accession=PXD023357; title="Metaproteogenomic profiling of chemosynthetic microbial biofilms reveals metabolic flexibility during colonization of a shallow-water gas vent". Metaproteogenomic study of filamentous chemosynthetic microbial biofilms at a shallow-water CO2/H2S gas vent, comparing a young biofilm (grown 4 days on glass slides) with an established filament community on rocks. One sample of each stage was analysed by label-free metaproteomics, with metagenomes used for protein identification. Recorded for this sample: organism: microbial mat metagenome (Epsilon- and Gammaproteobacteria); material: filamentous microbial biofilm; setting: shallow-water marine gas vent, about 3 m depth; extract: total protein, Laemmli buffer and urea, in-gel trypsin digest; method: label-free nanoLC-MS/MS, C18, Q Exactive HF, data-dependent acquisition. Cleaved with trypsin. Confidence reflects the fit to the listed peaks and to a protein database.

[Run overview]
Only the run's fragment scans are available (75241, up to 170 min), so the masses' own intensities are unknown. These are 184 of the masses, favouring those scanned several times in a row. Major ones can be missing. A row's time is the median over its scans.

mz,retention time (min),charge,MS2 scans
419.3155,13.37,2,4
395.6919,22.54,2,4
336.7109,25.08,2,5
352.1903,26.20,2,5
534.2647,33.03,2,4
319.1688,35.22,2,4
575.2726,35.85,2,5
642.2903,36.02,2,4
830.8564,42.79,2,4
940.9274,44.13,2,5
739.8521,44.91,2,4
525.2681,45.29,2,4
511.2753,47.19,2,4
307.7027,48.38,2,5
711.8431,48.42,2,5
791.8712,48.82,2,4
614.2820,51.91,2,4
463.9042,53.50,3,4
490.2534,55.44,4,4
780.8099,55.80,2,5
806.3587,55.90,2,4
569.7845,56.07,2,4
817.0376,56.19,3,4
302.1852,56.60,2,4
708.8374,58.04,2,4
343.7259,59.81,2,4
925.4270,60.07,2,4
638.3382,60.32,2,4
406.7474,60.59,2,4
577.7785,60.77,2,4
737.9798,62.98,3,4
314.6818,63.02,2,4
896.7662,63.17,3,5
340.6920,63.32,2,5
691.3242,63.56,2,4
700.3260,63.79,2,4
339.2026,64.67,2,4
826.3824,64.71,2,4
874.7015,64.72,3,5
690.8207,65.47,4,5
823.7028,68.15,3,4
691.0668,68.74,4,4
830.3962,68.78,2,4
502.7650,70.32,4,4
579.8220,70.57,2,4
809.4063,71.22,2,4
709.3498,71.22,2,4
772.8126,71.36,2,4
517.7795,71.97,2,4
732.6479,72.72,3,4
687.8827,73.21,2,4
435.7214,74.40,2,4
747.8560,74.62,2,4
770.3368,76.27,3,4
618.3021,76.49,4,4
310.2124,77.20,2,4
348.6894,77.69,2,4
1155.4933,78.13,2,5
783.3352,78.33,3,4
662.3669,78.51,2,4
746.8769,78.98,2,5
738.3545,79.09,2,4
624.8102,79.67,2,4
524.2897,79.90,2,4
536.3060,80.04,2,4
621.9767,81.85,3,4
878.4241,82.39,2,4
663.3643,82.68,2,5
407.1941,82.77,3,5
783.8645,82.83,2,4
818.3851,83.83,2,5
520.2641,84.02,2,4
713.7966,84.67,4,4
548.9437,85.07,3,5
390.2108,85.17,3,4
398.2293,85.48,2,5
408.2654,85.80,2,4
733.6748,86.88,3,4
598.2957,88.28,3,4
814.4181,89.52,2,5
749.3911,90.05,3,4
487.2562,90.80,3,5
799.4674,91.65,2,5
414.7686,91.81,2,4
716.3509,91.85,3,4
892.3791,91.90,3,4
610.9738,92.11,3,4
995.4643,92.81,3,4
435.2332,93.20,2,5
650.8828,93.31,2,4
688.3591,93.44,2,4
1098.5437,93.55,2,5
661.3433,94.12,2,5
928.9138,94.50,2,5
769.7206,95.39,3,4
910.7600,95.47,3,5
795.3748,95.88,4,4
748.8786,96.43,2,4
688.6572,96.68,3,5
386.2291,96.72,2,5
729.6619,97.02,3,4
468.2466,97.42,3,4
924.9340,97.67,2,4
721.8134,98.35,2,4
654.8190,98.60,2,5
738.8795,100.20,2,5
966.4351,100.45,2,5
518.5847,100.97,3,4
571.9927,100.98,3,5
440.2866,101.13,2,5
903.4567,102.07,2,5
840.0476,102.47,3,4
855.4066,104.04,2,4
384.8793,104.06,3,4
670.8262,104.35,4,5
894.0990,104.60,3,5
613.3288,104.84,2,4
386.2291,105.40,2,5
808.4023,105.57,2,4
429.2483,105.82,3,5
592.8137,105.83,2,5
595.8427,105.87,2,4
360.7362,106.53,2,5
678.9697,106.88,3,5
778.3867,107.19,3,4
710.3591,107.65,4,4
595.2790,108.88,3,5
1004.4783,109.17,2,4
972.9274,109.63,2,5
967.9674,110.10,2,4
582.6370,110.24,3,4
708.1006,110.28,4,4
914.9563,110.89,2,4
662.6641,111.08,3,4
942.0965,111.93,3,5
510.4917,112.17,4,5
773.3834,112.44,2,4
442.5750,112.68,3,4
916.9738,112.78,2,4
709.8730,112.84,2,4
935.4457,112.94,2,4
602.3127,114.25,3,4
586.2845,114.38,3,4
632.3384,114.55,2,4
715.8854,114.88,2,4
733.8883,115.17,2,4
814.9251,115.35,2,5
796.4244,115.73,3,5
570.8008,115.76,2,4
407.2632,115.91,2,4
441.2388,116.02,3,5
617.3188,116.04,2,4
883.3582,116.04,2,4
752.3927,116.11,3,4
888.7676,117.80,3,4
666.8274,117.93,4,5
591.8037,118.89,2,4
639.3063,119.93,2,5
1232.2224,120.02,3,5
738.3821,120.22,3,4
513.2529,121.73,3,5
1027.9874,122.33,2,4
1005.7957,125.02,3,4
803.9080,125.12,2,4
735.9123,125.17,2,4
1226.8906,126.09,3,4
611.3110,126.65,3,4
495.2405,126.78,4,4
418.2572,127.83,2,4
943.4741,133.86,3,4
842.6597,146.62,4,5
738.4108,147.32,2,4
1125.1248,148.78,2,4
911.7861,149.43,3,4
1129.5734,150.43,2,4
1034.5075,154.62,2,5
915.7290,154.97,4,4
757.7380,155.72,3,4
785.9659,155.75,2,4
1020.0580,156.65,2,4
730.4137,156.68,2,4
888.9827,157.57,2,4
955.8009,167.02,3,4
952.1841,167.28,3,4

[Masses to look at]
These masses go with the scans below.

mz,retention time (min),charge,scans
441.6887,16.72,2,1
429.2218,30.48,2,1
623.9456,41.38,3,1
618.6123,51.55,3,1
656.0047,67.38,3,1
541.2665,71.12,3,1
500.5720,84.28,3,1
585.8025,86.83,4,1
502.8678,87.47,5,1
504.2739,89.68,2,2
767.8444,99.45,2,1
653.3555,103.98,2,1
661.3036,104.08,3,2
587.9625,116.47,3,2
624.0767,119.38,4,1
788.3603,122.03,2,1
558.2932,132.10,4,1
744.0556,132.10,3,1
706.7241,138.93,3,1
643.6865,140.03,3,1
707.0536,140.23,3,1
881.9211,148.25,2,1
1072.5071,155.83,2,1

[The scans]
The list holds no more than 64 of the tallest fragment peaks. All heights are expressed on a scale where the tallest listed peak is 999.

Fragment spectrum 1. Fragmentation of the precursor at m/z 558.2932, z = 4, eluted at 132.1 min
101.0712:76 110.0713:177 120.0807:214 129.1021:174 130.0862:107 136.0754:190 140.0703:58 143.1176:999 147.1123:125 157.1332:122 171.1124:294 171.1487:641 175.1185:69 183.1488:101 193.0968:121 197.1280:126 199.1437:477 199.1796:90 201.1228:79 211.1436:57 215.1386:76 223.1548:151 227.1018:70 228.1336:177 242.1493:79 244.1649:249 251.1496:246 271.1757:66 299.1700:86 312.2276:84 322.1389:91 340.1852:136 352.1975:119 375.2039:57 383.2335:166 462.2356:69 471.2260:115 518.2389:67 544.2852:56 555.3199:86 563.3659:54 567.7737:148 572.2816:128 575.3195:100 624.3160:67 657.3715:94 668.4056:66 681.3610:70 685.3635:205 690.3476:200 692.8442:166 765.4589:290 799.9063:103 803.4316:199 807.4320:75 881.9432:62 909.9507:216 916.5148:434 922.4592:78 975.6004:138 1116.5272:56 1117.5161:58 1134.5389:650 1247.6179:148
First choice: GLGALGYTLHLPDDEDRFLK 99%
Ion assignments:
| m/z | ion |
|---|---|
| 147.1123 | y_1 +K |
| 563.3659 | y_4 +RFL |
| 807.4320 | y_6 +ED |
| 922.4592 | y_7 +D |
| 1134.5389 | y_9 +PD |
| 567.7737 | y_9++ |
| 1247.6179 | y_10 +L |
| 624.3160 | y_10++ |
| 692.8442 | y_11++ +H |
| 462.2356 | y_11+++ |
| 799.9063 | y_13++ +TL |
| 909.9507 | y_15++ +GY |
| 171.1124 | b_2 +GL |
| 228.1336 | b_3 +G |
| 299.1700 | b_4 +A |
| 129.1021 | y_1-H2O |
| 130.0862 | y_1-NH3 |
| 1116.5272 | y_9-H2O |
| 1117.5161 | y_9-NH3 |
| 143.1176 | a_2 |
| 271.1757 | a_4 |
| 183.1488 | int. LP-CO |
| 197.1280 | int. TL-H2O |
| 211.1436 | int. LP |
| 215.1386 | int. TL |
| 223.1548 | int. LH-CO |
| 242.1493 | int. LGA |
| 251.1496 | int. LH |
| 322.1389 | int. GYT |
| 352.1975 | int. TLH |
| 110.0713 | imm H |
| 120.0807 | imm F |
| 136.0754 | imm Y |

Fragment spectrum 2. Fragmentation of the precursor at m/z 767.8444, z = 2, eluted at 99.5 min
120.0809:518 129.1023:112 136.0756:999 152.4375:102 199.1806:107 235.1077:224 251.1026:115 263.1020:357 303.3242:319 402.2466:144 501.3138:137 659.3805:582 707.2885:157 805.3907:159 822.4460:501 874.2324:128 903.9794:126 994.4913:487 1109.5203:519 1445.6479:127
First choice: FDYDGDYGTVLNR 99%
Ion assignments:
| m/z | ion |
|---|---|
| 402.2466 | y_3 +LNR |
| 501.3138 | y_4 +V |
| 659.3805 | y_6 +GT |
| 822.4460 | y_7 +Y |
| 994.4913 | y_9 +GD |
| 1109.5203 | y_10 +D |
| 263.1020 | b_2 +FD |
| 235.1077 | a_2 |
| 120.0809 | imm F |
| 136.0756 | imm Y |

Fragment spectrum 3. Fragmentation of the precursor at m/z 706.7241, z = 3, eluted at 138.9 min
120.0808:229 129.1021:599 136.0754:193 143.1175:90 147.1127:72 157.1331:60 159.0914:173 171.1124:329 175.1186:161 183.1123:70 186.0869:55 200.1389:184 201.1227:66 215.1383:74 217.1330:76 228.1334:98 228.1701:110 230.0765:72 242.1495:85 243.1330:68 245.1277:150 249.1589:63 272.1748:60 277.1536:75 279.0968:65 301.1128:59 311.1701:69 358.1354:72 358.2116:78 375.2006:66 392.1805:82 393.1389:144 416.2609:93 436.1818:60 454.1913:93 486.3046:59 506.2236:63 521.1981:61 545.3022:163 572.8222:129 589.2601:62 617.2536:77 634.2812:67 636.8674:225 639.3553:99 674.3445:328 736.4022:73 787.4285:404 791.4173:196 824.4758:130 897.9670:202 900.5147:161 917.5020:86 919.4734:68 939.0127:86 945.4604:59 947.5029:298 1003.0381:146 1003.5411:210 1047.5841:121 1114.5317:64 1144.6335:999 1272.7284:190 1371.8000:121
First choice: LGANDYIVKPFIIEELQR 99%
Ion assignments:
| m/z | ion |
|---|---|
| 175.1186 | y_1 +R |
| 416.2609 | y_3 +LQ |
| 545.3022 | y_4 +E |
| 674.3445 | y_5 +E |
| 787.4285 | y_6 +I |
| 900.5147 | y_7 +I |
| 1047.5841 | y_8 +F |
| 1144.6335 | y_9 +P |
| 572.8222 | y_9++ |
| 1272.7284 | y_10 +K |
| 636.8674 | y_10++ |
| 1371.8000 | y_11 +V |
| 824.4758 | y_13++ +YI |
| 939.0127 | y_15++ +ND |
| 1003.0381 | y_17++ +GA |
| 171.1124 | b_2 +LG |
| 242.1495 | b_3 +A |
| 634.2812 | b_6 +NDY |
| 454.1913 | b_5-NH3 |
| 617.2536 | b_6-NH3 |
| 143.1175 | a_2 |
| 186.0869 | int. AN |
| 215.1383 | int. IE-CO |
| 217.1330 | int. PF-CO |
| 228.1701 | int. VK |
| 230.0765 | int. ND |
| 243.1330 | int. IE |
| 245.1277 | int. PF |
| 249.1589 | int. YI-CO |
| 277.1536 | int. YI |
| 279.0968 | int. DY |
| 301.1128 | int. AND |
| 358.1354 | int. GAND |
| 358.2116 | int. PFI |
| 392.1805 | int. DYI |
| 393.1389 | int. NDY |
| 486.3046 | int. KPFI |
| 506.2236 | int. NDYI |
| 120.0808 | imm F |
| 136.0754 | imm Y |
| 1003.5411 | y_17++ iso1 |

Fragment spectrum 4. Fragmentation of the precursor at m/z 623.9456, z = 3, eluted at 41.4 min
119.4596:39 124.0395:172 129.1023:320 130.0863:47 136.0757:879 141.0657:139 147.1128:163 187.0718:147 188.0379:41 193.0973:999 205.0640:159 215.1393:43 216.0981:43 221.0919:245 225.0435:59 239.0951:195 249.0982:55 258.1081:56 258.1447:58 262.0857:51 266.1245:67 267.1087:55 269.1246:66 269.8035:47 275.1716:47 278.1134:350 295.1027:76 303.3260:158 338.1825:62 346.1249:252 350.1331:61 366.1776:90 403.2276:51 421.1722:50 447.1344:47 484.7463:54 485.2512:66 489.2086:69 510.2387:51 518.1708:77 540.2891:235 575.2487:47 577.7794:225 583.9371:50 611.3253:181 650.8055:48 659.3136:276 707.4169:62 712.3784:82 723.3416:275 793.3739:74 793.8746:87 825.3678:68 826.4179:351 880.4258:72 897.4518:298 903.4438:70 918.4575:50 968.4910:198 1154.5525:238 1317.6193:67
First choice: YGM(ox)GQYGEAANTAHQQK 99%
Ion assignments:
| m/z | ion |
|---|---|
| 147.1128 | y_1 +K |
| 275.1716 | y_2 +Q |
| 403.2276 | y_3 +Q |
| 540.2891 | y_4 +H |
| 611.3253 | y_5 +A |
| 712.3784 | y_6 +T |
| 826.4179 | y_7 +N |
| 897.4518 | y_8 +A |
| 968.4910 | y_9 +A |
| 484.7463 | y_9++ |
| 1154.5525 | y_11 +GE |
| 577.7794 | y_11++ |
| 1317.6193 | y_12 +Y |
| 659.3136 | y_12++ |
| 723.3416 | y_13++ +Q |
| 825.3678 | y_15++ +M(ox)G |
| 221.0919 | b_2 +YG |
| 129.1023 | y_1-H2O |
| 130.0863 | y_1-NH3 |
| 258.1447 | y_2-NH3 |
| 880.4258 | y_8-NH3 |
| 650.8055 | y_12-NH3++ |
| 793.3739 | y_15-CH4SO++ |
| 489.2086 | b_5-CH4SO |
| 193.0973 | a_2 |
| 187.0718 | int. GE |
| 205.0640 | int. GM(ox) |
| 216.0981 | int. NT |
| 258.1081 | int. GEA |
| 262.0857 | int. GM(ox)G |
| 266.1245 | int. HQ |
| 350.1331 | int. YGE |
| 421.1722 | int. YGEA |
| 136.0757 | imm Y |
| 793.8746 | y_15-CH4SO++ iso1 |

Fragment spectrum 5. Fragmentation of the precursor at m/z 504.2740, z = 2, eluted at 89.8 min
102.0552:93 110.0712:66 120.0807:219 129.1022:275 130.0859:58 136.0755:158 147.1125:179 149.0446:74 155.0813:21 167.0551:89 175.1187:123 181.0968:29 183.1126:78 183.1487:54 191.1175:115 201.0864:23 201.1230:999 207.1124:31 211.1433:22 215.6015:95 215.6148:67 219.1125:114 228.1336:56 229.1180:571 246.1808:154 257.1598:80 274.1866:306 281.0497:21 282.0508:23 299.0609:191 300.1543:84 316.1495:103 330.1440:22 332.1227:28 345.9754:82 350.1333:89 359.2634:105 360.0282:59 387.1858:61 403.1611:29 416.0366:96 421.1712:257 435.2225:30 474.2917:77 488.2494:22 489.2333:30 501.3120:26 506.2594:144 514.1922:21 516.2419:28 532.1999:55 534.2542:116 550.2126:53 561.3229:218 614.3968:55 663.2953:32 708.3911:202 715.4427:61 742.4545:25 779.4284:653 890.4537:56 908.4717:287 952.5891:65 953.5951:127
First choice: VEAFSDIVK 99%
Ion assignments:
| m/z | ion |
|---|---|
| 147.1125 | y_1 +K |
| 246.1808 | y_2 +V |
| 359.2634 | y_3 +I |
| 474.2917 | y_4 +D |
| 561.3229 | y_5 +S |
| 708.3911 | y_6 +F |
| 779.4284 | y_7 +A |
| 908.4717 | y_8 +E |
| 229.1180 | b_2 +VE |
| 300.1543 | b_3 +A |
| 534.2542 | b_5 +FS |
| 129.1022 | y_1-H2O |
| 130.0859 | y_1-NH3 |
| 890.4537 | y_8-H2O |
| 516.2419 | b_5-H2O |
| 201.1230 | a_2 |
| 506.2594 | a_5 |
| 191.1175 | int. AF-CO |
| 201.0864 | int. EA |
| 219.1125 | int. AF |
| 316.1495 | int. SDI |
| 332.1227 | int. FSD-H2O |
| 350.1333 | int. FSD |
| 421.1712 | int. AFSD |
| 102.0552 | imm E |
| 120.0807 | imm F |

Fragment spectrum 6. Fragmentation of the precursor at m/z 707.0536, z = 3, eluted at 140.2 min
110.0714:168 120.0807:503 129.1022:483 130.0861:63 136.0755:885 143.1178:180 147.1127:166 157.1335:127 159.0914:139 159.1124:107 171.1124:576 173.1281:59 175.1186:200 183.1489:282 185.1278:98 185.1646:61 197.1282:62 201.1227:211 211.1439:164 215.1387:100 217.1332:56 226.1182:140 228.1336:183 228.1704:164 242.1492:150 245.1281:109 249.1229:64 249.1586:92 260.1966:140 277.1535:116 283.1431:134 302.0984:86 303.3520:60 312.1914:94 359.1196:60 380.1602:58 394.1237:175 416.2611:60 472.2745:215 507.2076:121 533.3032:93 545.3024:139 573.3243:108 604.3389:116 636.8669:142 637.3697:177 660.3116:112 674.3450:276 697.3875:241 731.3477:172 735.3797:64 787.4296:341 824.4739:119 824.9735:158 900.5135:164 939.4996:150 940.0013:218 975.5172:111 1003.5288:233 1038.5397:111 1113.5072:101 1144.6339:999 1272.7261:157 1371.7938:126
Relative to scan 3, the neutral mass is about 0.99 Da heavier. Shared peaks include scan 3's y_5, y_6, y_7, y_9, y_10, y_10++, y_11 and y_13++. Moved by the same mass, divided by the ion's charge: scan 3's y_15++ to 939.4996, y_17++ to 1003.5288.
First choice: LGAN(deam)DYIVKPFIIEELQR 95%
Ion assignments:
| m/z | ion |
|---|---|
| 175.1186 | y_1 +R |
| 416.2611 | y_3 +LQ |
| 545.3024 | y_4 +E |
| 674.3450 | y_5 +E |
| 787.4296 | y_6 +I |
| 900.5135 | y_7 +I |
| 1144.6339 | y_9 +PF |
| 1272.7261 | y_10 +K |
| 636.8669 | y_10++ |
| 1371.7938 | y_11 +V |
| 824.4739 | y_13++ +YI |
| 939.4996 | y_15++ +N(deam)D |
| 1003.5288 | y_17++ +GA |
| 171.1124 | b_2 +LG |
| 242.1492 | b_3 +A |
| 975.5172 | b_9 |
| 143.1178 | a_2 |
| 217.1332 | int. PF-CO |
| 228.1704 | int. VK |
| 245.1281 | int. PF |
| 249.1586 | int. YI-CO |
| 277.1535 | int. YI |
| 302.0984 | int. AN(deam)D |
| 359.1196 | int. GAN(deam)D |
| 394.1237 | int. N(deam)DY |
| 507.2076 | int. N(deam)DYI |
| 120.0807 | imm F |
| 136.0755 | imm Y |
| 637.3697 | y_10++ iso1 |
| 824.9735 | y_13++ iso1 |
| 940.0013 | y_15++ iso1 |

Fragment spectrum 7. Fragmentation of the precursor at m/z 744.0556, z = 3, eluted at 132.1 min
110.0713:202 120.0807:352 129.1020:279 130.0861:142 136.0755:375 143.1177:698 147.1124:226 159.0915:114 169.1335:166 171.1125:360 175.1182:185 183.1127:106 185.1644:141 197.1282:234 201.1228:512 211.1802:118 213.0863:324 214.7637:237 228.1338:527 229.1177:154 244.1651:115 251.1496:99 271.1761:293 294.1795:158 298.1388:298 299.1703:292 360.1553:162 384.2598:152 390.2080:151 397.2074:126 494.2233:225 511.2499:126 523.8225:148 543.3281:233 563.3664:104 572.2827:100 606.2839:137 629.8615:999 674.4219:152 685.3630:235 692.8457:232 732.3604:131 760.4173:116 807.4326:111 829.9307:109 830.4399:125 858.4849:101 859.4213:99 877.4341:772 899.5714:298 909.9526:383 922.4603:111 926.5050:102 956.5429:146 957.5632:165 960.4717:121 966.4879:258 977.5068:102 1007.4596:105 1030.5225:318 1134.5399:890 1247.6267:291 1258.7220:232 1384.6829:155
Same neutral mass as scan 1, in a different charge state and at about the same time. The peaks in common include scan 1's y_1, y_4, y_6, y_7, y_9, y_10, y_11++ and y_15++.
First choice: GLGALGYTLHLPDDEDRFLK 99%
Ion assignments:
| m/z | ion |
|---|---|
| 147.1124 | y_1 +K |
| 563.3664 | y_4 +RFL |
| 807.4326 | y_6 +ED |
| 922.4603 | y_7 +D |
| 1134.5399 | y_9 +PD |
| 1247.6267 | y_10 +L |
| 1384.6829 | y_11 +H |
| 692.8457 | y_11++ |
| 909.9526 | y_15++ |
| 966.4879 | y_16++ +L |
| 1030.5225 | y_18++ +GA |
| 171.1125 | b_2 +GL |
| 228.1338 | b_3 +G |
| 299.1703 | b_4 +A |
| 129.1020 | y_1-H2O |
| 130.0861 | y_1-NH3 |
| 143.1177 | a_2 |
| 271.1761 | a_4 |
| 110.0713 | imm H |
| 120.0807 | imm F |
| 136.0755 | imm Y |

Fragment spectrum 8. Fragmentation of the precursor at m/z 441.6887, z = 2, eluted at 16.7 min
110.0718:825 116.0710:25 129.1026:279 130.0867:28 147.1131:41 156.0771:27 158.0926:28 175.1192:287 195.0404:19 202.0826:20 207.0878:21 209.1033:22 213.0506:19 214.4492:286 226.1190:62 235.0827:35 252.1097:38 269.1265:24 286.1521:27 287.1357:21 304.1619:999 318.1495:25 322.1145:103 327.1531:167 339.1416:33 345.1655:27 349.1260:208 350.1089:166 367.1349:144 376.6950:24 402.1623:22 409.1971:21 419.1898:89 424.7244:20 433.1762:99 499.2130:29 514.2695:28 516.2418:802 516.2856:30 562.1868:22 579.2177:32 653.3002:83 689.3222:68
First choice: DNHPDER 99%
Ion assignments:
| m/z | ion |
|---|---|
| 175.1192 | y_1 +R |
| 304.1619 | y_2 +E |
| 419.1898 | y_3 +D |
| 516.2418 | y_4 +P |
| 653.3002 | y_5 +H |
| 327.1531 | y_5++ |
| 367.1349 | b_3 +DNH |
| 579.2177 | b_5 +PD |
| 158.0926 | y_1-NH3 |
| 286.1521 | y_2-H2O |
| 287.1357 | y_2-NH3 |
| 402.1623 | y_3-NH3 |
| 499.2130 | y_4-NH3 |
| 318.1495 | y_5-H2O++ |
| 213.0506 | b_2-NH3 |
| 349.1260 | b_3-H2O |
| 350.1089 | b_3-NH3 |
| 562.1868 | b_5-NH3 |
| 202.0826 | a_2 |
| 339.1416 | a_3 |
| 433.1762 | p-NH3++ |
| 252.1097 | int. NH |
| 110.0718 | imm H |

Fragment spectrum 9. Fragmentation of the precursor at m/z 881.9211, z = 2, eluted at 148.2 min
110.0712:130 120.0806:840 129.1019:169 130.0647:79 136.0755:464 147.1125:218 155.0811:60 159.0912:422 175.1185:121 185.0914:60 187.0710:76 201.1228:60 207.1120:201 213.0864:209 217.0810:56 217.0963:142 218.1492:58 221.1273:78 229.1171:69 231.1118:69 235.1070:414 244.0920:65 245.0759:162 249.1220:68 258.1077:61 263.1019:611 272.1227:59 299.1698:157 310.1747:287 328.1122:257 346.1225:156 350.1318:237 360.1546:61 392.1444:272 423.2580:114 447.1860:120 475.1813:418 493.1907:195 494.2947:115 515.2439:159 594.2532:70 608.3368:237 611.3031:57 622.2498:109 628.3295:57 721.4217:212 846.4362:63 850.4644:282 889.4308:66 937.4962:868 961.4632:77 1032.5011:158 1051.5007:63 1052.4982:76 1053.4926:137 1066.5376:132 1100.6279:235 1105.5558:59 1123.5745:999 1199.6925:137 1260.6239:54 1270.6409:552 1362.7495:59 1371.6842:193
First choice: FDETFWSE(me)VNALYK 45% or another sequence or form 55%
Ion assignments:
| m/z | ion |
|---|---|
| 147.1125 | y_1 +K |
| 310.1747 | y_2 +Y |
| 423.2580 | y_3 +L |
| 494.2947 | y_4 +A |
| 608.3368 | y_5 +N |
| 850.4644 | y_7 +E(me)V |
| 937.4962 | y_8 +S |
| 1123.5745 | y_9 +W |
| 1270.6409 | y_10 +F |
| 1371.6842 | y_11 +T |
| 263.1019 | b_2 +FD |
| 392.1444 | b_3 +E |
| 493.1907 | b_4 +T |
| 129.1019 | y_1-H2O |
| 1105.5558 | y_9-H2O |
| 475.1813 | b_4-H2O |
| 622.2498 | b_5-H2O |
| 235.1070 | a_2 |
| 217.0810 | int. DE-CO |
| 221.1273 | int. TF-CO |
| 231.1118 | int. TF-H2O |
| 245.0759 | int. DE |
| 249.1220 | int. TF |
| 299.1698 | int. NAL |
| 328.1122 | int. DET-H2O |
| 346.1225 | int. DET |
| 120.0806 | imm F |
| 136.0755 | imm Y |
| 159.0912 | imm W |

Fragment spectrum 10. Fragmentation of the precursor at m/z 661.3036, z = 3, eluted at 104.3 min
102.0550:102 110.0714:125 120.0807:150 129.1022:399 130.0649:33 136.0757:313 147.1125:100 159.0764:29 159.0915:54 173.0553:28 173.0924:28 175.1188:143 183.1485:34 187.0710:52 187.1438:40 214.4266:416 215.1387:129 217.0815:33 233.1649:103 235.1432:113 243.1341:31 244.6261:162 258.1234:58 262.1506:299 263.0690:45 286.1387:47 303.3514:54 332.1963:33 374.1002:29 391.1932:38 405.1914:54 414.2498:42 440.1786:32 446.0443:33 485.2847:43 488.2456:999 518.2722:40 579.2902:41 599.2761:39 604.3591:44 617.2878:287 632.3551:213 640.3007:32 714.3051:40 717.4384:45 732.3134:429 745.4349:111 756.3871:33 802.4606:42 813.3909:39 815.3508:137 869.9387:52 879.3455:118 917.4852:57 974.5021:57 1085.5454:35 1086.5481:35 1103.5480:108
First choice: KVWAFLGDGEM(ox)DEPESR 99%
Ion assignments:
| m/z | ion |
|---|---|
| 175.1188 | y_1 +R |
| 262.1506 | y_2 +S |
| 391.1932 | y_3 +E |
| 488.2456 | y_4 +P |
| 244.6261 | y_4++ |
| 617.2878 | y_5 +E |
| 732.3134 | y_6 +D |
| 879.3455 | y_7 +M(ox) |
| 440.1786 | y_7++ |
| 414.2498 | b_3 +KVW |
| 485.2847 | b_4 +A |
| 632.3551 | b_5 +F |
| 745.4349 | b_6 +L |
| 802.4606 | b_7 +G |
| 917.4852 | b_8 +D |
| 974.5021 | b_9 +G |
| 1103.5480 | b_10 +E |
| 599.2761 | y_5-H2O |
| 714.3051 | y_6-H2O |
| 815.3508 | y_7-CH4SO |
| 1085.5454 | b_10-H2O |
| 604.3591 | a_5 |
| 717.4384 | a_6 |
| 159.0764 | int. GE-CO |
| 173.0553 | int. GD |
| 187.0710 | int. GE |
| 217.0815 | int. ES |
| 258.1234 | int. WA |
| 263.0690 | int. M(ox)D |
| 286.1387 | int. LGD |
| 332.1963 | int. AFL |
| 405.1914 | int. WAF |
| 518.2722 | int. WAFL |
| 102.0550 | imm E |
| 120.0807 | imm F |
| 159.0915 | imm W |
| 1086.5481 | b_10-H2O iso1 |

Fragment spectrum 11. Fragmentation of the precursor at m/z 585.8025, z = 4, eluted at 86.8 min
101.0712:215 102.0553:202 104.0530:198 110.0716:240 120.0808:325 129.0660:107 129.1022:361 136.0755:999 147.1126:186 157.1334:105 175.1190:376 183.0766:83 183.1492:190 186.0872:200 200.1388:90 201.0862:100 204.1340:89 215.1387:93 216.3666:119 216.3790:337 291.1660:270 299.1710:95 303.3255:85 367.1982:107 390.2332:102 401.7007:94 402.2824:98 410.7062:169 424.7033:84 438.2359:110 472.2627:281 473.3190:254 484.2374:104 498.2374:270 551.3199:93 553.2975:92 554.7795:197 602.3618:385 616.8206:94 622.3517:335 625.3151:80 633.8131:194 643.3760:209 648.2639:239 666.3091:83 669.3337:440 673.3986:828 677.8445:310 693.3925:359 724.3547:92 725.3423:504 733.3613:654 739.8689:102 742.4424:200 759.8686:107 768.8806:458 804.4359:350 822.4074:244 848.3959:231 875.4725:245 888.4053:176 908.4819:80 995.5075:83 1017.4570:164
First choice: EAPREQHFITGAQAMAEAVKR 99%
Ion assignments:
| m/z | ion |
|---|---|
| 175.1190 | y_1 +R |
| 402.2824 | y_3 +VK |
| 473.3190 | y_4 +A |
| 602.3618 | y_5 +E |
| 673.3986 | y_6 +A |
| 804.4359 | y_7 +M |
| 875.4725 | y_8 +A |
| 438.2359 | y_8++ |
| 616.8206 | y_12++ |
| 201.0862 | b_2 +EA |
| 848.3959 | b_7 |
| 424.7033 | b_7++ |
| 498.2374 | b_8++ +F |
| 554.7795 | b_9++ +I |
| 633.8131 | b_11++ +TG |
| 669.3337 | b_12++ +A |
| 733.3613 | b_13++ +Q |
| 768.8806 | b_14++ +A |
| 183.0766 | b_2-H2O |
| 724.3547 | b_13-H2O++ |
| 759.8686 | b_14-H2O++ |
| 102.0553 | a_1 |
| 129.0660 | int. GA |
| 215.1387 | int. IT |
| 101.0712 | imm Q |
| 104.0530 | imm M |
| 110.0716 | imm H |
| 120.0808 | imm F |

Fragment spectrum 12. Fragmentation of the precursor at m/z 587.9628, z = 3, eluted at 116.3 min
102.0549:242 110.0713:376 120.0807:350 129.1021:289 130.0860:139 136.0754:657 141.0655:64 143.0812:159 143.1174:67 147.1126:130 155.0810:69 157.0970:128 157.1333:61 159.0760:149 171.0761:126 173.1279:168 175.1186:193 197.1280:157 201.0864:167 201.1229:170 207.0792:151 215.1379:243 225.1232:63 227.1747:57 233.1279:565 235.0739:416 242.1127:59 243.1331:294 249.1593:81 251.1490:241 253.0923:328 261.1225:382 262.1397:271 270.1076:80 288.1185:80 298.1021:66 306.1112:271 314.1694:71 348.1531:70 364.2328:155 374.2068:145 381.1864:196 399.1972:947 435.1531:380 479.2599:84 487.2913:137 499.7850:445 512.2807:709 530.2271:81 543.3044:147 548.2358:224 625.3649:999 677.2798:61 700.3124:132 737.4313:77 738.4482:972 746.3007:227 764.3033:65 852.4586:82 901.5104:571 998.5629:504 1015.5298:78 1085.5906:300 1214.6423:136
First choice: unknown

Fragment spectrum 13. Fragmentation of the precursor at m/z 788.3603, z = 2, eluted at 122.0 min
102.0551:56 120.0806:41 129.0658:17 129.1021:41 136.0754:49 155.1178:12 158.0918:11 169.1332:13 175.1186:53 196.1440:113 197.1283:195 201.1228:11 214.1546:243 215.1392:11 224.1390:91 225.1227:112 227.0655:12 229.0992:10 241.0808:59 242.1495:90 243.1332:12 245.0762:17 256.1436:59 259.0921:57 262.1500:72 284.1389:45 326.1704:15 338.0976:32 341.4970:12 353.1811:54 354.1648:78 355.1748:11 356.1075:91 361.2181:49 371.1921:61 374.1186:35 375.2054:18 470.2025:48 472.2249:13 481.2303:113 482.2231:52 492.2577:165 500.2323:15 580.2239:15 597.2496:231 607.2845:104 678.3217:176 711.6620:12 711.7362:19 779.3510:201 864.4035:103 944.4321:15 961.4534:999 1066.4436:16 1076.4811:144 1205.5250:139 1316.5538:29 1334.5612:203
First choice: QLQ(deam)EDPWSDMVAR 99%
Ion assignments:
| m/z | ion |
|---|---|
| 175.1186 | y_1 +R |
| 678.3217 | y_6 |
| 864.4035 | y_7 +W |
| 961.4534 | y_8 +P |
| 481.2303 | y_8++ |
| 1076.4811 | y_9 +D |
| 1205.5250 | y_10 +E |
| 1334.5612 | y_11 +Q(deam) |
| 242.1495 | b_2 +QL |
| 371.1921 | b_3 +Q(deam) |
| 500.2323 | b_4 +E |
| 158.0918 | y_1-NH3 |
| 944.4321 | y_8-NH3 |
| 472.2249 | y_8-H2O++ |
| 1316.5538 | y_11-H2O |
| 224.1390 | b_2-H2O |
| 225.1227 | b_2-NH3 |
| 353.1811 | b_3-H2O |
| 354.1648 | b_3-NH3 |
| 482.2231 | b_4-H2O |
| 597.2496 | b_5-H2O |
| 214.1546 | a_2 |
| 779.3510 | p-H2O++ |
| 215.1392 | int. LQ(deam)-CO |
| 227.0655 | int. ED-H2O |
| 241.0808 | int. Q(deam)E-H2O |
| 243.1332 | int. LQ(deam) |
| 245.0762 | int. ED |
| 256.1436 | int. PW-CO |
| 259.0921 | int. Q(deam)E |
| 284.1389 | int. PW |
| 356.1075 | int. Q(deam)ED-H2O |
| 374.1186 | int. Q(deam)ED |
| 102.0551 | imm E |

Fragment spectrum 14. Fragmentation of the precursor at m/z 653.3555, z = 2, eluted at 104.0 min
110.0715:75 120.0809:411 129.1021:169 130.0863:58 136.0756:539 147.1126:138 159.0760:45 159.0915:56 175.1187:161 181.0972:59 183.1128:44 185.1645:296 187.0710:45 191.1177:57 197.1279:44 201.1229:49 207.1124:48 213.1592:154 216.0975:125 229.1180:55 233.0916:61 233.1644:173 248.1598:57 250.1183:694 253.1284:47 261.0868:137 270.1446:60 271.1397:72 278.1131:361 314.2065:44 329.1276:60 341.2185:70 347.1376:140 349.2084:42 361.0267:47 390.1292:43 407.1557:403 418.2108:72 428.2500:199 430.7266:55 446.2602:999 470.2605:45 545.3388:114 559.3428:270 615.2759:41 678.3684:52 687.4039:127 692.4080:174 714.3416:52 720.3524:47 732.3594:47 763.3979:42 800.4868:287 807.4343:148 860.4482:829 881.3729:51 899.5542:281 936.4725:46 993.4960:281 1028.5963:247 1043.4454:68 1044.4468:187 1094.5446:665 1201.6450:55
First choice: NYEVLQIPTTK 99%
Ion assignments:
| m/z | ion |
|---|---|
| 147.1126 | y_1 +K |
| 248.1598 | y_2 +T |
| 349.2084 | y_3 +T |
| 446.2602 | y_4 +P |
| 559.3428 | y_5 +I |
| 687.4039 | y_6 +Q |
| 800.4868 | y_7 +L |
| 899.5542 | y_8 +V |
| 1028.5963 | y_9 +E |
| 278.1131 | b_2 +NY |
| 407.1557 | b_3 +E |
| 860.4482 | b_7 |
| 129.1021 | y_1-H2O |
| 130.0863 | y_1-NH3 |
| 428.2500 | y_4-H2O |
| 261.0868 | b_2-NH3 |
| 390.1292 | b_3-NH3 |
| 250.1183 | a_2 |
| 185.1645 | int. VL-CO |
| 201.1229 | int. EV-CO |
| 213.1592 | int. VL |
| 229.1180 | int. EV |
| 341.2185 | int. VLQ |
| 470.2605 | int. EVLQ |
| 136.0756 | imm Y |

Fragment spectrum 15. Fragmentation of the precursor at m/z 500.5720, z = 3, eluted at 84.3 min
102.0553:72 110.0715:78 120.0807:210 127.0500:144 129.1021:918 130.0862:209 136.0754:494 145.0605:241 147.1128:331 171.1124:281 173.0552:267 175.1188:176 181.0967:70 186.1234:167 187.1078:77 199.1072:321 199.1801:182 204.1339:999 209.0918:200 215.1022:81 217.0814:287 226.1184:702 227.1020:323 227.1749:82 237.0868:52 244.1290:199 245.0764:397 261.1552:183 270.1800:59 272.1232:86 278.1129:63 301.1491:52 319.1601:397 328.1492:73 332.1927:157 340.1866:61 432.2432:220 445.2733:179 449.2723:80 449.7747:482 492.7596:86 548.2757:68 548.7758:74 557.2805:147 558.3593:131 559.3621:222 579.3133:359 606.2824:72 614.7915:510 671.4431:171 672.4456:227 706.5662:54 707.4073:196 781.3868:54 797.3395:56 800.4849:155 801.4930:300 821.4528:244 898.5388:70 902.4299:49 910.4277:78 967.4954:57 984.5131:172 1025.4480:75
First choice: DGVDEYNKFIDGK 99%
Ion assignments:
| m/z | ion |
|---|---|
| 147.1128 | y_1 +K |
| 204.1339 | y_2 +G |
| 319.1601 | y_3 +D |
| 432.2432 | y_4 +I |
| 579.3133 | y_5 +F |
| 707.4073 | y_6 +K |
| 821.4528 | y_7 +N |
| 984.5131 | y_8 +Y |
| 492.7596 | y_8++ |
| 557.2805 | y_9++ +E |
| 614.7915 | y_10++ +D |
| 173.0552 | b_2 +DG |
| 272.1232 | b_3 +V |
| 129.1021 | y_1-H2O |
| 130.0862 | y_1-NH3 |
| 186.1234 | y_2-H2O |
| 187.1078 | y_2-NH3 |
| 301.1491 | y_3-H2O |
| 548.2757 | y_9-H2O++ |
| 606.2824 | y_10-NH3++ |
| 145.0605 | a_2 |
| 244.1290 | a_3 |
| 215.1022 | int. VD |
| 217.0814 | int. DE-CO |
| 245.0764 | int. DE |
| 278.1129 | int. YN |
| 102.0553 | imm E |
| 120.0807 | imm F |
| 136.0754 | imm Y |
| 548.7758 | y_9-H2O++ iso1 |

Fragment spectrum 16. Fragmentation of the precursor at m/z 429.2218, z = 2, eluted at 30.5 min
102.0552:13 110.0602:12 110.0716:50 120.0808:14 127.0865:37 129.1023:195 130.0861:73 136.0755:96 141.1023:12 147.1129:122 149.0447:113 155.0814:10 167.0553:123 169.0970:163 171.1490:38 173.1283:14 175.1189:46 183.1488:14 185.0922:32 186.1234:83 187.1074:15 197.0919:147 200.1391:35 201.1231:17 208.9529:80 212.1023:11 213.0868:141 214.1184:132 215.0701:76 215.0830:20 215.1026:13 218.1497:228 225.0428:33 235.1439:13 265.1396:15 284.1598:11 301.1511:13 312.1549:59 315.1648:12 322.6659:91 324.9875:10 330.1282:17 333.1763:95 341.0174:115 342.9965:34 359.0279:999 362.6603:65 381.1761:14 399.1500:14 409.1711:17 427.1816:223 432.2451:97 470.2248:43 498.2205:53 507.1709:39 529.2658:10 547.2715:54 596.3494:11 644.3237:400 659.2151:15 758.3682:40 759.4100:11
First choice: VNPDVDAK 99%
Ion assignments:
| m/z | ion |
|---|---|
| 147.1129 | y_1 +K |
| 218.1497 | y_2 +A |
| 333.1763 | y_3 +D |
| 432.2451 | y_4 +V |
| 547.2715 | y_5 +D |
| 644.3237 | y_6 +P |
| 322.6659 | y_6++ |
| 758.3682 | y_7 +N |
| 214.1184 | b_2 +VN |
| 129.1023 | y_1-H2O |
| 130.0861 | y_1-NH3 |
| 200.1391 | y_2-H2O |
| 201.1231 | y_2-NH3 |
| 315.1648 | y_3-H2O |
| 529.2658 | y_5-H2O |
| 197.0919 | b_2-NH3 |
| 409.1711 | b_4-NH3 |
| 186.1234 | a_2 |
| 312.1549 | int. PDV |
| 330.1282 | int. DVD |
| 427.1816 | int. PDVD |
| 498.2205 | int. PDVDA |

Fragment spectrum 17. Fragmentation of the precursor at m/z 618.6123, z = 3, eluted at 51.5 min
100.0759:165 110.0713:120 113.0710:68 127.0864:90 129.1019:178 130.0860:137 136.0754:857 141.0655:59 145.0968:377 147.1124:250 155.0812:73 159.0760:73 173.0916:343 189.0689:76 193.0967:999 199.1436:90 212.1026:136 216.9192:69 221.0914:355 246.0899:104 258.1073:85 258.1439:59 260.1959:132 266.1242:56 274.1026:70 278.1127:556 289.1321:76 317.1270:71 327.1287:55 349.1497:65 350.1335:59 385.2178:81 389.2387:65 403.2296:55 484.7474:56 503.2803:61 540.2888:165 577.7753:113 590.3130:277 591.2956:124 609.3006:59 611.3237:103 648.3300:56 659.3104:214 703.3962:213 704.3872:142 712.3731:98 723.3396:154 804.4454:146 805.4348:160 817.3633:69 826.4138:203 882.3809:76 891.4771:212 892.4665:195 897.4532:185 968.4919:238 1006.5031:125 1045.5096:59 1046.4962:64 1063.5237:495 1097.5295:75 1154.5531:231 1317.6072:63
Relative to scan 4, this peptide measures about 16.00 Da lighter. The peaks in common include that scan's y_8, y_9, y_9++, y_11, y_11++, y_12, y_12++ and y_13++. Shifted by that mass, divided by the ion's charge: that scan's y_15++ to 817.3633.
First choice: YGMGQYGEAANTAHQQK 99%
Ion assignments:
| m/z | ion |
|---|---|
| 147.1124 | y_1 +K |
| 403.2296 | y_3 +QQ |
| 540.2888 | y_4 +H |
| 611.3237 | y_5 +A |
| 712.3731 | y_6 +T |
| 826.4138 | y_7 +N |
| 897.4532 | y_8 +A |
| 968.4919 | y_9 +A |
| 484.7474 | y_9++ |
| 1097.5295 | y_10 +E |
| 1154.5531 | y_11 +G |
| 577.7753 | y_11++ |
| 1317.6072 | y_12 +Y |
| 659.3104 | y_12++ |
| 723.3396 | y_13++ +Q |
| 817.3633 | y_15++ +MG |
| 221.0914 | b_2 +YG |
| 129.1019 | y_1-H2O |
| 130.0860 | y_1-NH3 |
| 258.1439 | y_2-NH3 |
| 385.2178 | y_3-H2O |
| 193.0967 | a_2 |
| 145.0968 | int. TA-CO |
| 155.0812 | int. TA-H2O |
| 173.0916 | int. TA |
| 189.0689 | int. GM |
| 246.0899 | int. GMG |
| 258.1073 | int. GEA |
| 266.1242 | int. HQ |
| 317.1270 | int. MGQ |
| 349.1497 | int. GQY |
| 350.1335 | int. YGE |
| 110.0713 | imm H |
| 136.0754 | imm Y |

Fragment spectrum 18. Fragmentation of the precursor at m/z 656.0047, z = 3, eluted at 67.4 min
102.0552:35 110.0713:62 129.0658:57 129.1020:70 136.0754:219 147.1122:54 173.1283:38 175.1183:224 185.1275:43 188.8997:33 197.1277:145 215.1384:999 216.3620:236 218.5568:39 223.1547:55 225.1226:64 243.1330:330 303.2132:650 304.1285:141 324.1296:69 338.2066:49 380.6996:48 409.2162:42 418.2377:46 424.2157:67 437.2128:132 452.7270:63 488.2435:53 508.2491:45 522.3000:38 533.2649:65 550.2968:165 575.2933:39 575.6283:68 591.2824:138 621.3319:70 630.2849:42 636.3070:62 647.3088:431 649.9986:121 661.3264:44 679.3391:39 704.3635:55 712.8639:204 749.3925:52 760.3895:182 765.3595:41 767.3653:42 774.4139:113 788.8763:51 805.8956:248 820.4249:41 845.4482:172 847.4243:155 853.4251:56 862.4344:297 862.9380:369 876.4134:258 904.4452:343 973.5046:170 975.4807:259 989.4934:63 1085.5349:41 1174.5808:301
First choice: ELLGEHIAQAGSLNDDKR 99%
Ion assignments:
| m/z | ion |
|---|---|
| 175.1183 | y_1 +R |
| 303.2132 | y_2 +K |
| 418.2377 | y_3 +D |
| 533.2649 | y_4 +D |
| 647.3088 | y_5 +N |
| 760.3895 | y_6 +L |
| 380.6996 | y_6++ |
| 847.4243 | y_7 +S |
| 424.2157 | y_7++ |
| 904.4452 | y_8 +G |
| 452.7270 | y_8++ |
| 975.4807 | y_9 +A |
| 488.2435 | y_9++ |
| 1174.5808 | y_11 +AQ |
| 712.8639 | y_13++ +HI |
| 805.8956 | y_15++ +GE |
| 862.4344 | y_16++ +L |
| 575.2933 | y_16+++ |
| 243.1330 | b_2 +EL |
| 679.3391 | b_6 |
| 630.2849 | y_5-NH3 |
| 1085.5349 | y_10-H2O |
| 853.4251 | y_16-H2O++ |
| 225.1226 | b_2-H2O |
| 338.2066 | b_3-H2O |
| 661.3264 | b_6-H2O |
| 774.4139 | b_7-H2O |
| 845.4482 | b_8-H2O |
| 973.5046 | b_9-H2O |
| 102.0552 | a_1 |
| 215.1384 | a_2 |
| 649.9986 | p-H2O+++ |
| 129.0658 | int. AG |
| 185.1275 | int. IA |
| 324.1296 | int. GEH |
| 437.2128 | int. LGEH |
| 110.0713 | imm H |
| 575.6283 | y_16+++ iso1 |
| 862.9380 | y_16++ iso1 |

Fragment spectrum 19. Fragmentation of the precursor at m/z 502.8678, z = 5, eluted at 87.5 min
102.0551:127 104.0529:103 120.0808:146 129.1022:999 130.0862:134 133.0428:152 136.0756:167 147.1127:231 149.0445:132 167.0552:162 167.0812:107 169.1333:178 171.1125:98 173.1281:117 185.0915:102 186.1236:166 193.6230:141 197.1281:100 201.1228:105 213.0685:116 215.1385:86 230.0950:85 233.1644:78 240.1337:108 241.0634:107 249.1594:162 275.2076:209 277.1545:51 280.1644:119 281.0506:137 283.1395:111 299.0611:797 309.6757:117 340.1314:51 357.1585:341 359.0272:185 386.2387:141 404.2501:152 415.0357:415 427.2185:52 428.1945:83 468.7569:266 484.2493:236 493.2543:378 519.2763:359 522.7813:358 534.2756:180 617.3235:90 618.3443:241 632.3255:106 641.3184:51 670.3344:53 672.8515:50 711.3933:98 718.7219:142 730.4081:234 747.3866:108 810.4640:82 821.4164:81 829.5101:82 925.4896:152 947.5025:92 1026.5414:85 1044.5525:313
First choice: C(cam)PVAAIRPAMVDGKPSLEVDEKK 99%
Ion assignments:
| m/z | ion |
|---|---|
| 147.1127 | y_1 +K |
| 275.2076 | y_2 +K |
| 404.2501 | y_3 +E |
| 519.2763 | y_4 +D |
| 618.3443 | y_5 +V |
| 309.6757 | y_5++ |
| 747.3866 | y_6 +E |
| 947.5025 | y_8 +SL |
| 1044.5525 | y_9 +P |
| 522.7813 | y_9++ |
| 672.8515 | y_12++ +DGK |
| 718.7219 | y_20+++ |
| 357.1585 | b_3 +C(cam)PV |
| 428.1945 | b_4 +A |
| 468.7569 | b_9++ |
| 534.2756 | b_10++ +M |
| 641.3184 | b_12++ +VD |
| 129.1022 | y_1-H2O |
| 130.0862 | y_1-NH3 |
| 386.2387 | y_3-H2O |
| 193.6230 | y_3-H2O++ |
| 1026.5414 | y_9-H2O |
| 632.3255 | b_12-H2O++ |
| 133.0428 | a_1 |
| 230.0950 | a_2 |
| 427.2185 | int. PSLE |
| 102.0551 | imm E |
| 104.0529 | imm M |

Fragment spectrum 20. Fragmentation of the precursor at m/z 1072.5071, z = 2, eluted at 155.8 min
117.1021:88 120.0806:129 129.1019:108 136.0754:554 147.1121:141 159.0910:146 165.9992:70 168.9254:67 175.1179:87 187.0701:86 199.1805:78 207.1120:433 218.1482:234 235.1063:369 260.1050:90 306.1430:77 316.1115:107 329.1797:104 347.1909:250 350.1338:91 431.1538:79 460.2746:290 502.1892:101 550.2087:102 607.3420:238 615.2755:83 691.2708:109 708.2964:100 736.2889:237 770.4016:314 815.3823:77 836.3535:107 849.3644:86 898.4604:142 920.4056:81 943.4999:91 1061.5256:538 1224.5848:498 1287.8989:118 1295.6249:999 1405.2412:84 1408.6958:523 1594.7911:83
First choice: AYADEWLAYYQYFIEAK 99%
Ion assignments:
| m/z | ion |
|---|---|
| 147.1121 | y_1 +K |
| 218.1482 | y_2 +A |
| 347.1909 | y_3 +E |
| 460.2746 | y_4 +I |
| 607.3420 | y_5 +F |
| 770.4016 | y_6 +Y |
| 898.4604 | y_7 +Q |
| 1061.5256 | y_8 +Y |
| 1224.5848 | y_9 +Y |
| 1295.6249 | y_10 +A |
| 1408.6958 | y_11 +L |
| 1594.7911 | y_12 +W |
| 235.1063 | b_2 +AY |
| 306.1430 | b_3 +A |
| 550.2087 | b_5 +DE |
| 736.2889 | b_6 +W |
| 849.3644 | b_7 +L |
| 920.4056 | b_8 +A |
| 129.1019 | y_1-H2O |
| 329.1797 | y_3-H2O |
| 207.1120 | a_2 |
| 708.2964 | a_6 |
| 187.0701 | int. AD |
| 316.1115 | int. ADE |
| 350.1338 | int. YAD |
| 431.1538 | int. DEW |
| 502.1892 | int. ADEW |
| 120.0806 | imm F |
| 136.0754 | imm Y |
| 159.0910 | imm W |

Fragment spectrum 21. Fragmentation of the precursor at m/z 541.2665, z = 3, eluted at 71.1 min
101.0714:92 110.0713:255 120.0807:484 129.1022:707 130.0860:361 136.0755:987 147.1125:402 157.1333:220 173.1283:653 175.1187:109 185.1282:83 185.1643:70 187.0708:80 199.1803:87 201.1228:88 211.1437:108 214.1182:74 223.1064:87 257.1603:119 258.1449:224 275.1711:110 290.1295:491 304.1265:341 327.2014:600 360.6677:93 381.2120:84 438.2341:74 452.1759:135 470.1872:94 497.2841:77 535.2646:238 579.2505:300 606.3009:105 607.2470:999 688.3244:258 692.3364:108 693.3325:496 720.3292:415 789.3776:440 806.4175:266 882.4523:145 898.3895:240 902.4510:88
First choice: (pyro)-QDKDHLLTSYYQK 99%
Ion assignments:
| m/z | ion |
|---|---|
| 147.1125 | y_1 +K |
| 275.1711 | y_2 +Q |
| 438.2341 | y_3 +Y |
| 688.3244 | y_5 +SY |
| 789.3776 | y_6 +T |
| 470.1872 | b_4 |
| 607.2470 | b_5 +H |
| 304.1265 | b_5++ |
| 720.3292 | b_6 +L |
| 360.6677 | b_6++ |
| 129.1022 | y_1-H2O |
| 130.0860 | y_1-NH3 |
| 257.1603 | y_2-H2O |
| 258.1449 | y_2-NH3 |
| 452.1759 | b_4-H2O |
| 579.2505 | a_5 |
| 692.3364 | a_6 |
| 535.2646 | p-H2O+++ |
| 101.0714 | imm Q |
| 110.0713 | imm H |
| 136.0755 | imm Y |

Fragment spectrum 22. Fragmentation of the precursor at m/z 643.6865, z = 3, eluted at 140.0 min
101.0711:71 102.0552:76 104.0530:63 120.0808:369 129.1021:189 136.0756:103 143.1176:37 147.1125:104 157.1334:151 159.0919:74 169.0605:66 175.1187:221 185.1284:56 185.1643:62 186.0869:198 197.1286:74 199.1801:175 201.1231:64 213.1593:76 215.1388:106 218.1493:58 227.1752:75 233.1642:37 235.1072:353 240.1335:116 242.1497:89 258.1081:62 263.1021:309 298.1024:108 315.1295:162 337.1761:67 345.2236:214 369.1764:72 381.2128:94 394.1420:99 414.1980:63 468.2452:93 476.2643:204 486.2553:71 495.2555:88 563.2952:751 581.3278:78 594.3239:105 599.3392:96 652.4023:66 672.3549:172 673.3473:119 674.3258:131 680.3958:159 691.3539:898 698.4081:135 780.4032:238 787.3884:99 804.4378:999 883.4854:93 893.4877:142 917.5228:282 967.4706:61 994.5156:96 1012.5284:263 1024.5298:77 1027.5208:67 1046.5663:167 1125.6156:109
First choice: EKEVIVGQEILQAM(ox)GLR 99%
Ion assignments:
| m/z | ion |
|---|---|
| 175.1187 | y_1 +R |
| 345.2236 | y_3 +GL |
| 563.2952 | y_5 +AM(ox) |
| 691.3539 | y_6 +Q |
| 804.4378 | y_7 +L |
| 917.5228 | y_8 +I |
| 1046.5663 | y_9 +E |
| 486.2553 | b_4 |
| 599.3392 | b_5 +I |
| 698.4081 | b_6 +V |
| 883.4854 | b_8 +GQ |
| 1012.5284 | b_9 +E |
| 1125.6156 | b_10 +I |
| 674.3258 | y_6-NH3 |
| 240.1335 | b_2-H2O |
| 369.1764 | b_3-H2O |
| 468.2452 | b_4-H2O |
| 581.3278 | b_5-H2O |
| 680.3958 | b_6-H2O |
| 994.5156 | b_9-H2O |
| 102.0552 | a_1 |
| 185.1643 | int. VI-CO |
| 186.0869 | int. GQ |
| 199.1801 | int. IL-CO |
| 213.1593 | int. VI |
| 227.1752 | int. IL |
| 242.1497 | int. LQ |
| 258.1081 | int. QE |
| 315.1295 | int. GQE |
| 414.1980 | int. VGQE |
| 101.0711 | imm Q |
| 104.0530 | imm M |
Probable co-eluting peptide: DFMLWVNYAK, charge 2, m/z 643.82; its peaks: y_1 147.1125, y_2 218.1493, b_2 263.1021, y_3 381.2128, b_3 394.1420, y_4 495.2555, y_5 594.3239, y_6 780.4032, y_7 893.4877, y_8 1024.5298

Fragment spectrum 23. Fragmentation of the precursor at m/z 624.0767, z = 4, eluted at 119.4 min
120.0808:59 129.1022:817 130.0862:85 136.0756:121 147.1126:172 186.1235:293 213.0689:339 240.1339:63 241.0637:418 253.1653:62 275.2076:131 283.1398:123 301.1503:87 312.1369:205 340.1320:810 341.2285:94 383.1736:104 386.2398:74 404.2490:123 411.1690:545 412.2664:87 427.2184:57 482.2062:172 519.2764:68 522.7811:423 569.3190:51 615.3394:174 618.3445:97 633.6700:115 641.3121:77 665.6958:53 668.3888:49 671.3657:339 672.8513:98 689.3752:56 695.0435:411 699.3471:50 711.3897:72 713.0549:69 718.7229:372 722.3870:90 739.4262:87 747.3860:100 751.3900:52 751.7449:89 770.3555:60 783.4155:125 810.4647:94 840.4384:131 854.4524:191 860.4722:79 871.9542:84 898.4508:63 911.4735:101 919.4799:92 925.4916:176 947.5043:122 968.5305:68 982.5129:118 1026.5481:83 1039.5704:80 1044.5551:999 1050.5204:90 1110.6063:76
Relative to scan 19, this peptide measures about 17.02 Da lighter. Shared peaks include scan 19's y_4, y_5, y_6, y_8, y_9, y_9++, y_12++ and y_20+++. Moved by the same mass: that scan's b_3 to 340.1320, b_4 to 411.1690.
First choice: C(pyrocam)PVAAIRPAMVDGKPSLEVDEKK 75% or another sequence or form 25%
Ion assignments:
| m/z | ion |
|---|---|
| 147.1126 | y_1 +K |
| 275.2076 | y_2 +K |
| 404.2490 | y_3 +E |
| 519.2764 | y_4 +D |
| 618.3445 | y_5 +V |
| 747.3860 | y_6 +E |
| 860.4722 | y_7 +L |
| 947.5043 | y_8 +S |
| 1044.5551 | y_9 +P |
| 522.7811 | y_9++ |
| 615.3394 | y_11++ +GK |
| 672.8513 | y_12++ +D |
| 722.3870 | y_13++ +V |
| 871.9542 | y_16++ +PAM |
| 633.6700 | y_17+++ +R |
| 671.3657 | y_18+++ +I |
| 695.0435 | y_19+++ +A |
| 718.7229 | y_20+++ +A |
| 751.7449 | y_21+++ +V |
| 241.0637 | b_2 +C(pyrocam)P |
| 340.1320 | b_3 +V |
| 411.1690 | b_4 +A |
| 482.2062 | b_5 +A |
| 751.3900 | b_7 +IR |
| 919.4799 | b_9 +PA |
| 1050.5204 | b_10 +M |
| 129.1022 | y_1-H2O |
| 130.0862 | y_1-NH3 |
| 386.2398 | y_3-H2O |
| 1026.5481 | y_9-H2O |
| 213.0689 | a_2 |
| 312.1369 | a_3 |
| 383.1736 | a_4 |
| 186.1235 | int. GK |
| 301.1503 | int. DGK |
| 341.2285 | int. AIR |
| 412.2664 | int. AAIR |
| 427.2184 | int. PSLE |
| 641.3121 | int. PSLEVD |

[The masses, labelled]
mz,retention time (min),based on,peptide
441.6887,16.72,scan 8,DNHPDER
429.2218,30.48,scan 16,VNPDVDAK
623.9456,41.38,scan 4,YGM(ox)GQYGEAANTAHQQK
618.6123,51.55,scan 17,YGMGQYGEAANTAHQQK
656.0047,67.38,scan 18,ELLGEHIAQAGSLNDDKR
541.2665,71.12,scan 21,(pyro)-QDKDHLLTSYYQK
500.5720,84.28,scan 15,DGVDEYNKFIDGK
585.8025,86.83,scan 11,EAPREQHFITGAQAMAEAVKR
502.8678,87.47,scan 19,C(cam)PVAAIRPAMVDGKPSLEVDEKK
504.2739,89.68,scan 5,VEAFSDIVK
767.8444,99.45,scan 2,FDYDGDYGTVLNR
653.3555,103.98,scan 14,NYEVLQIPTTK
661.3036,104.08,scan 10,KVWAFLGDGEM(ox)DEPESR
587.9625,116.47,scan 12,no label
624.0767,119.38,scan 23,C(pyrocam)PVAAIRPAMVDGKPSLEVDEKK (uncertain)
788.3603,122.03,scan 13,QLQ(deam)EDPWSDMVAR
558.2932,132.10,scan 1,GLGALGYTLHLPDDEDRFLK
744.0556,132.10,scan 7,GLGALGYTLHLPDDEDRFLK
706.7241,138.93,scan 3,LGANDYIVKPFIIEELQR
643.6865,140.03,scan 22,EKEVIVGQEILQAM(ox)GLR
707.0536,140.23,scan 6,LGAN(deam)DYIVKPFIIEELQR
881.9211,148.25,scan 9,FDETFWSE(me)VNALYK (only a guess)
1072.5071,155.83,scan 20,AYADEWLAYYQYFIEAK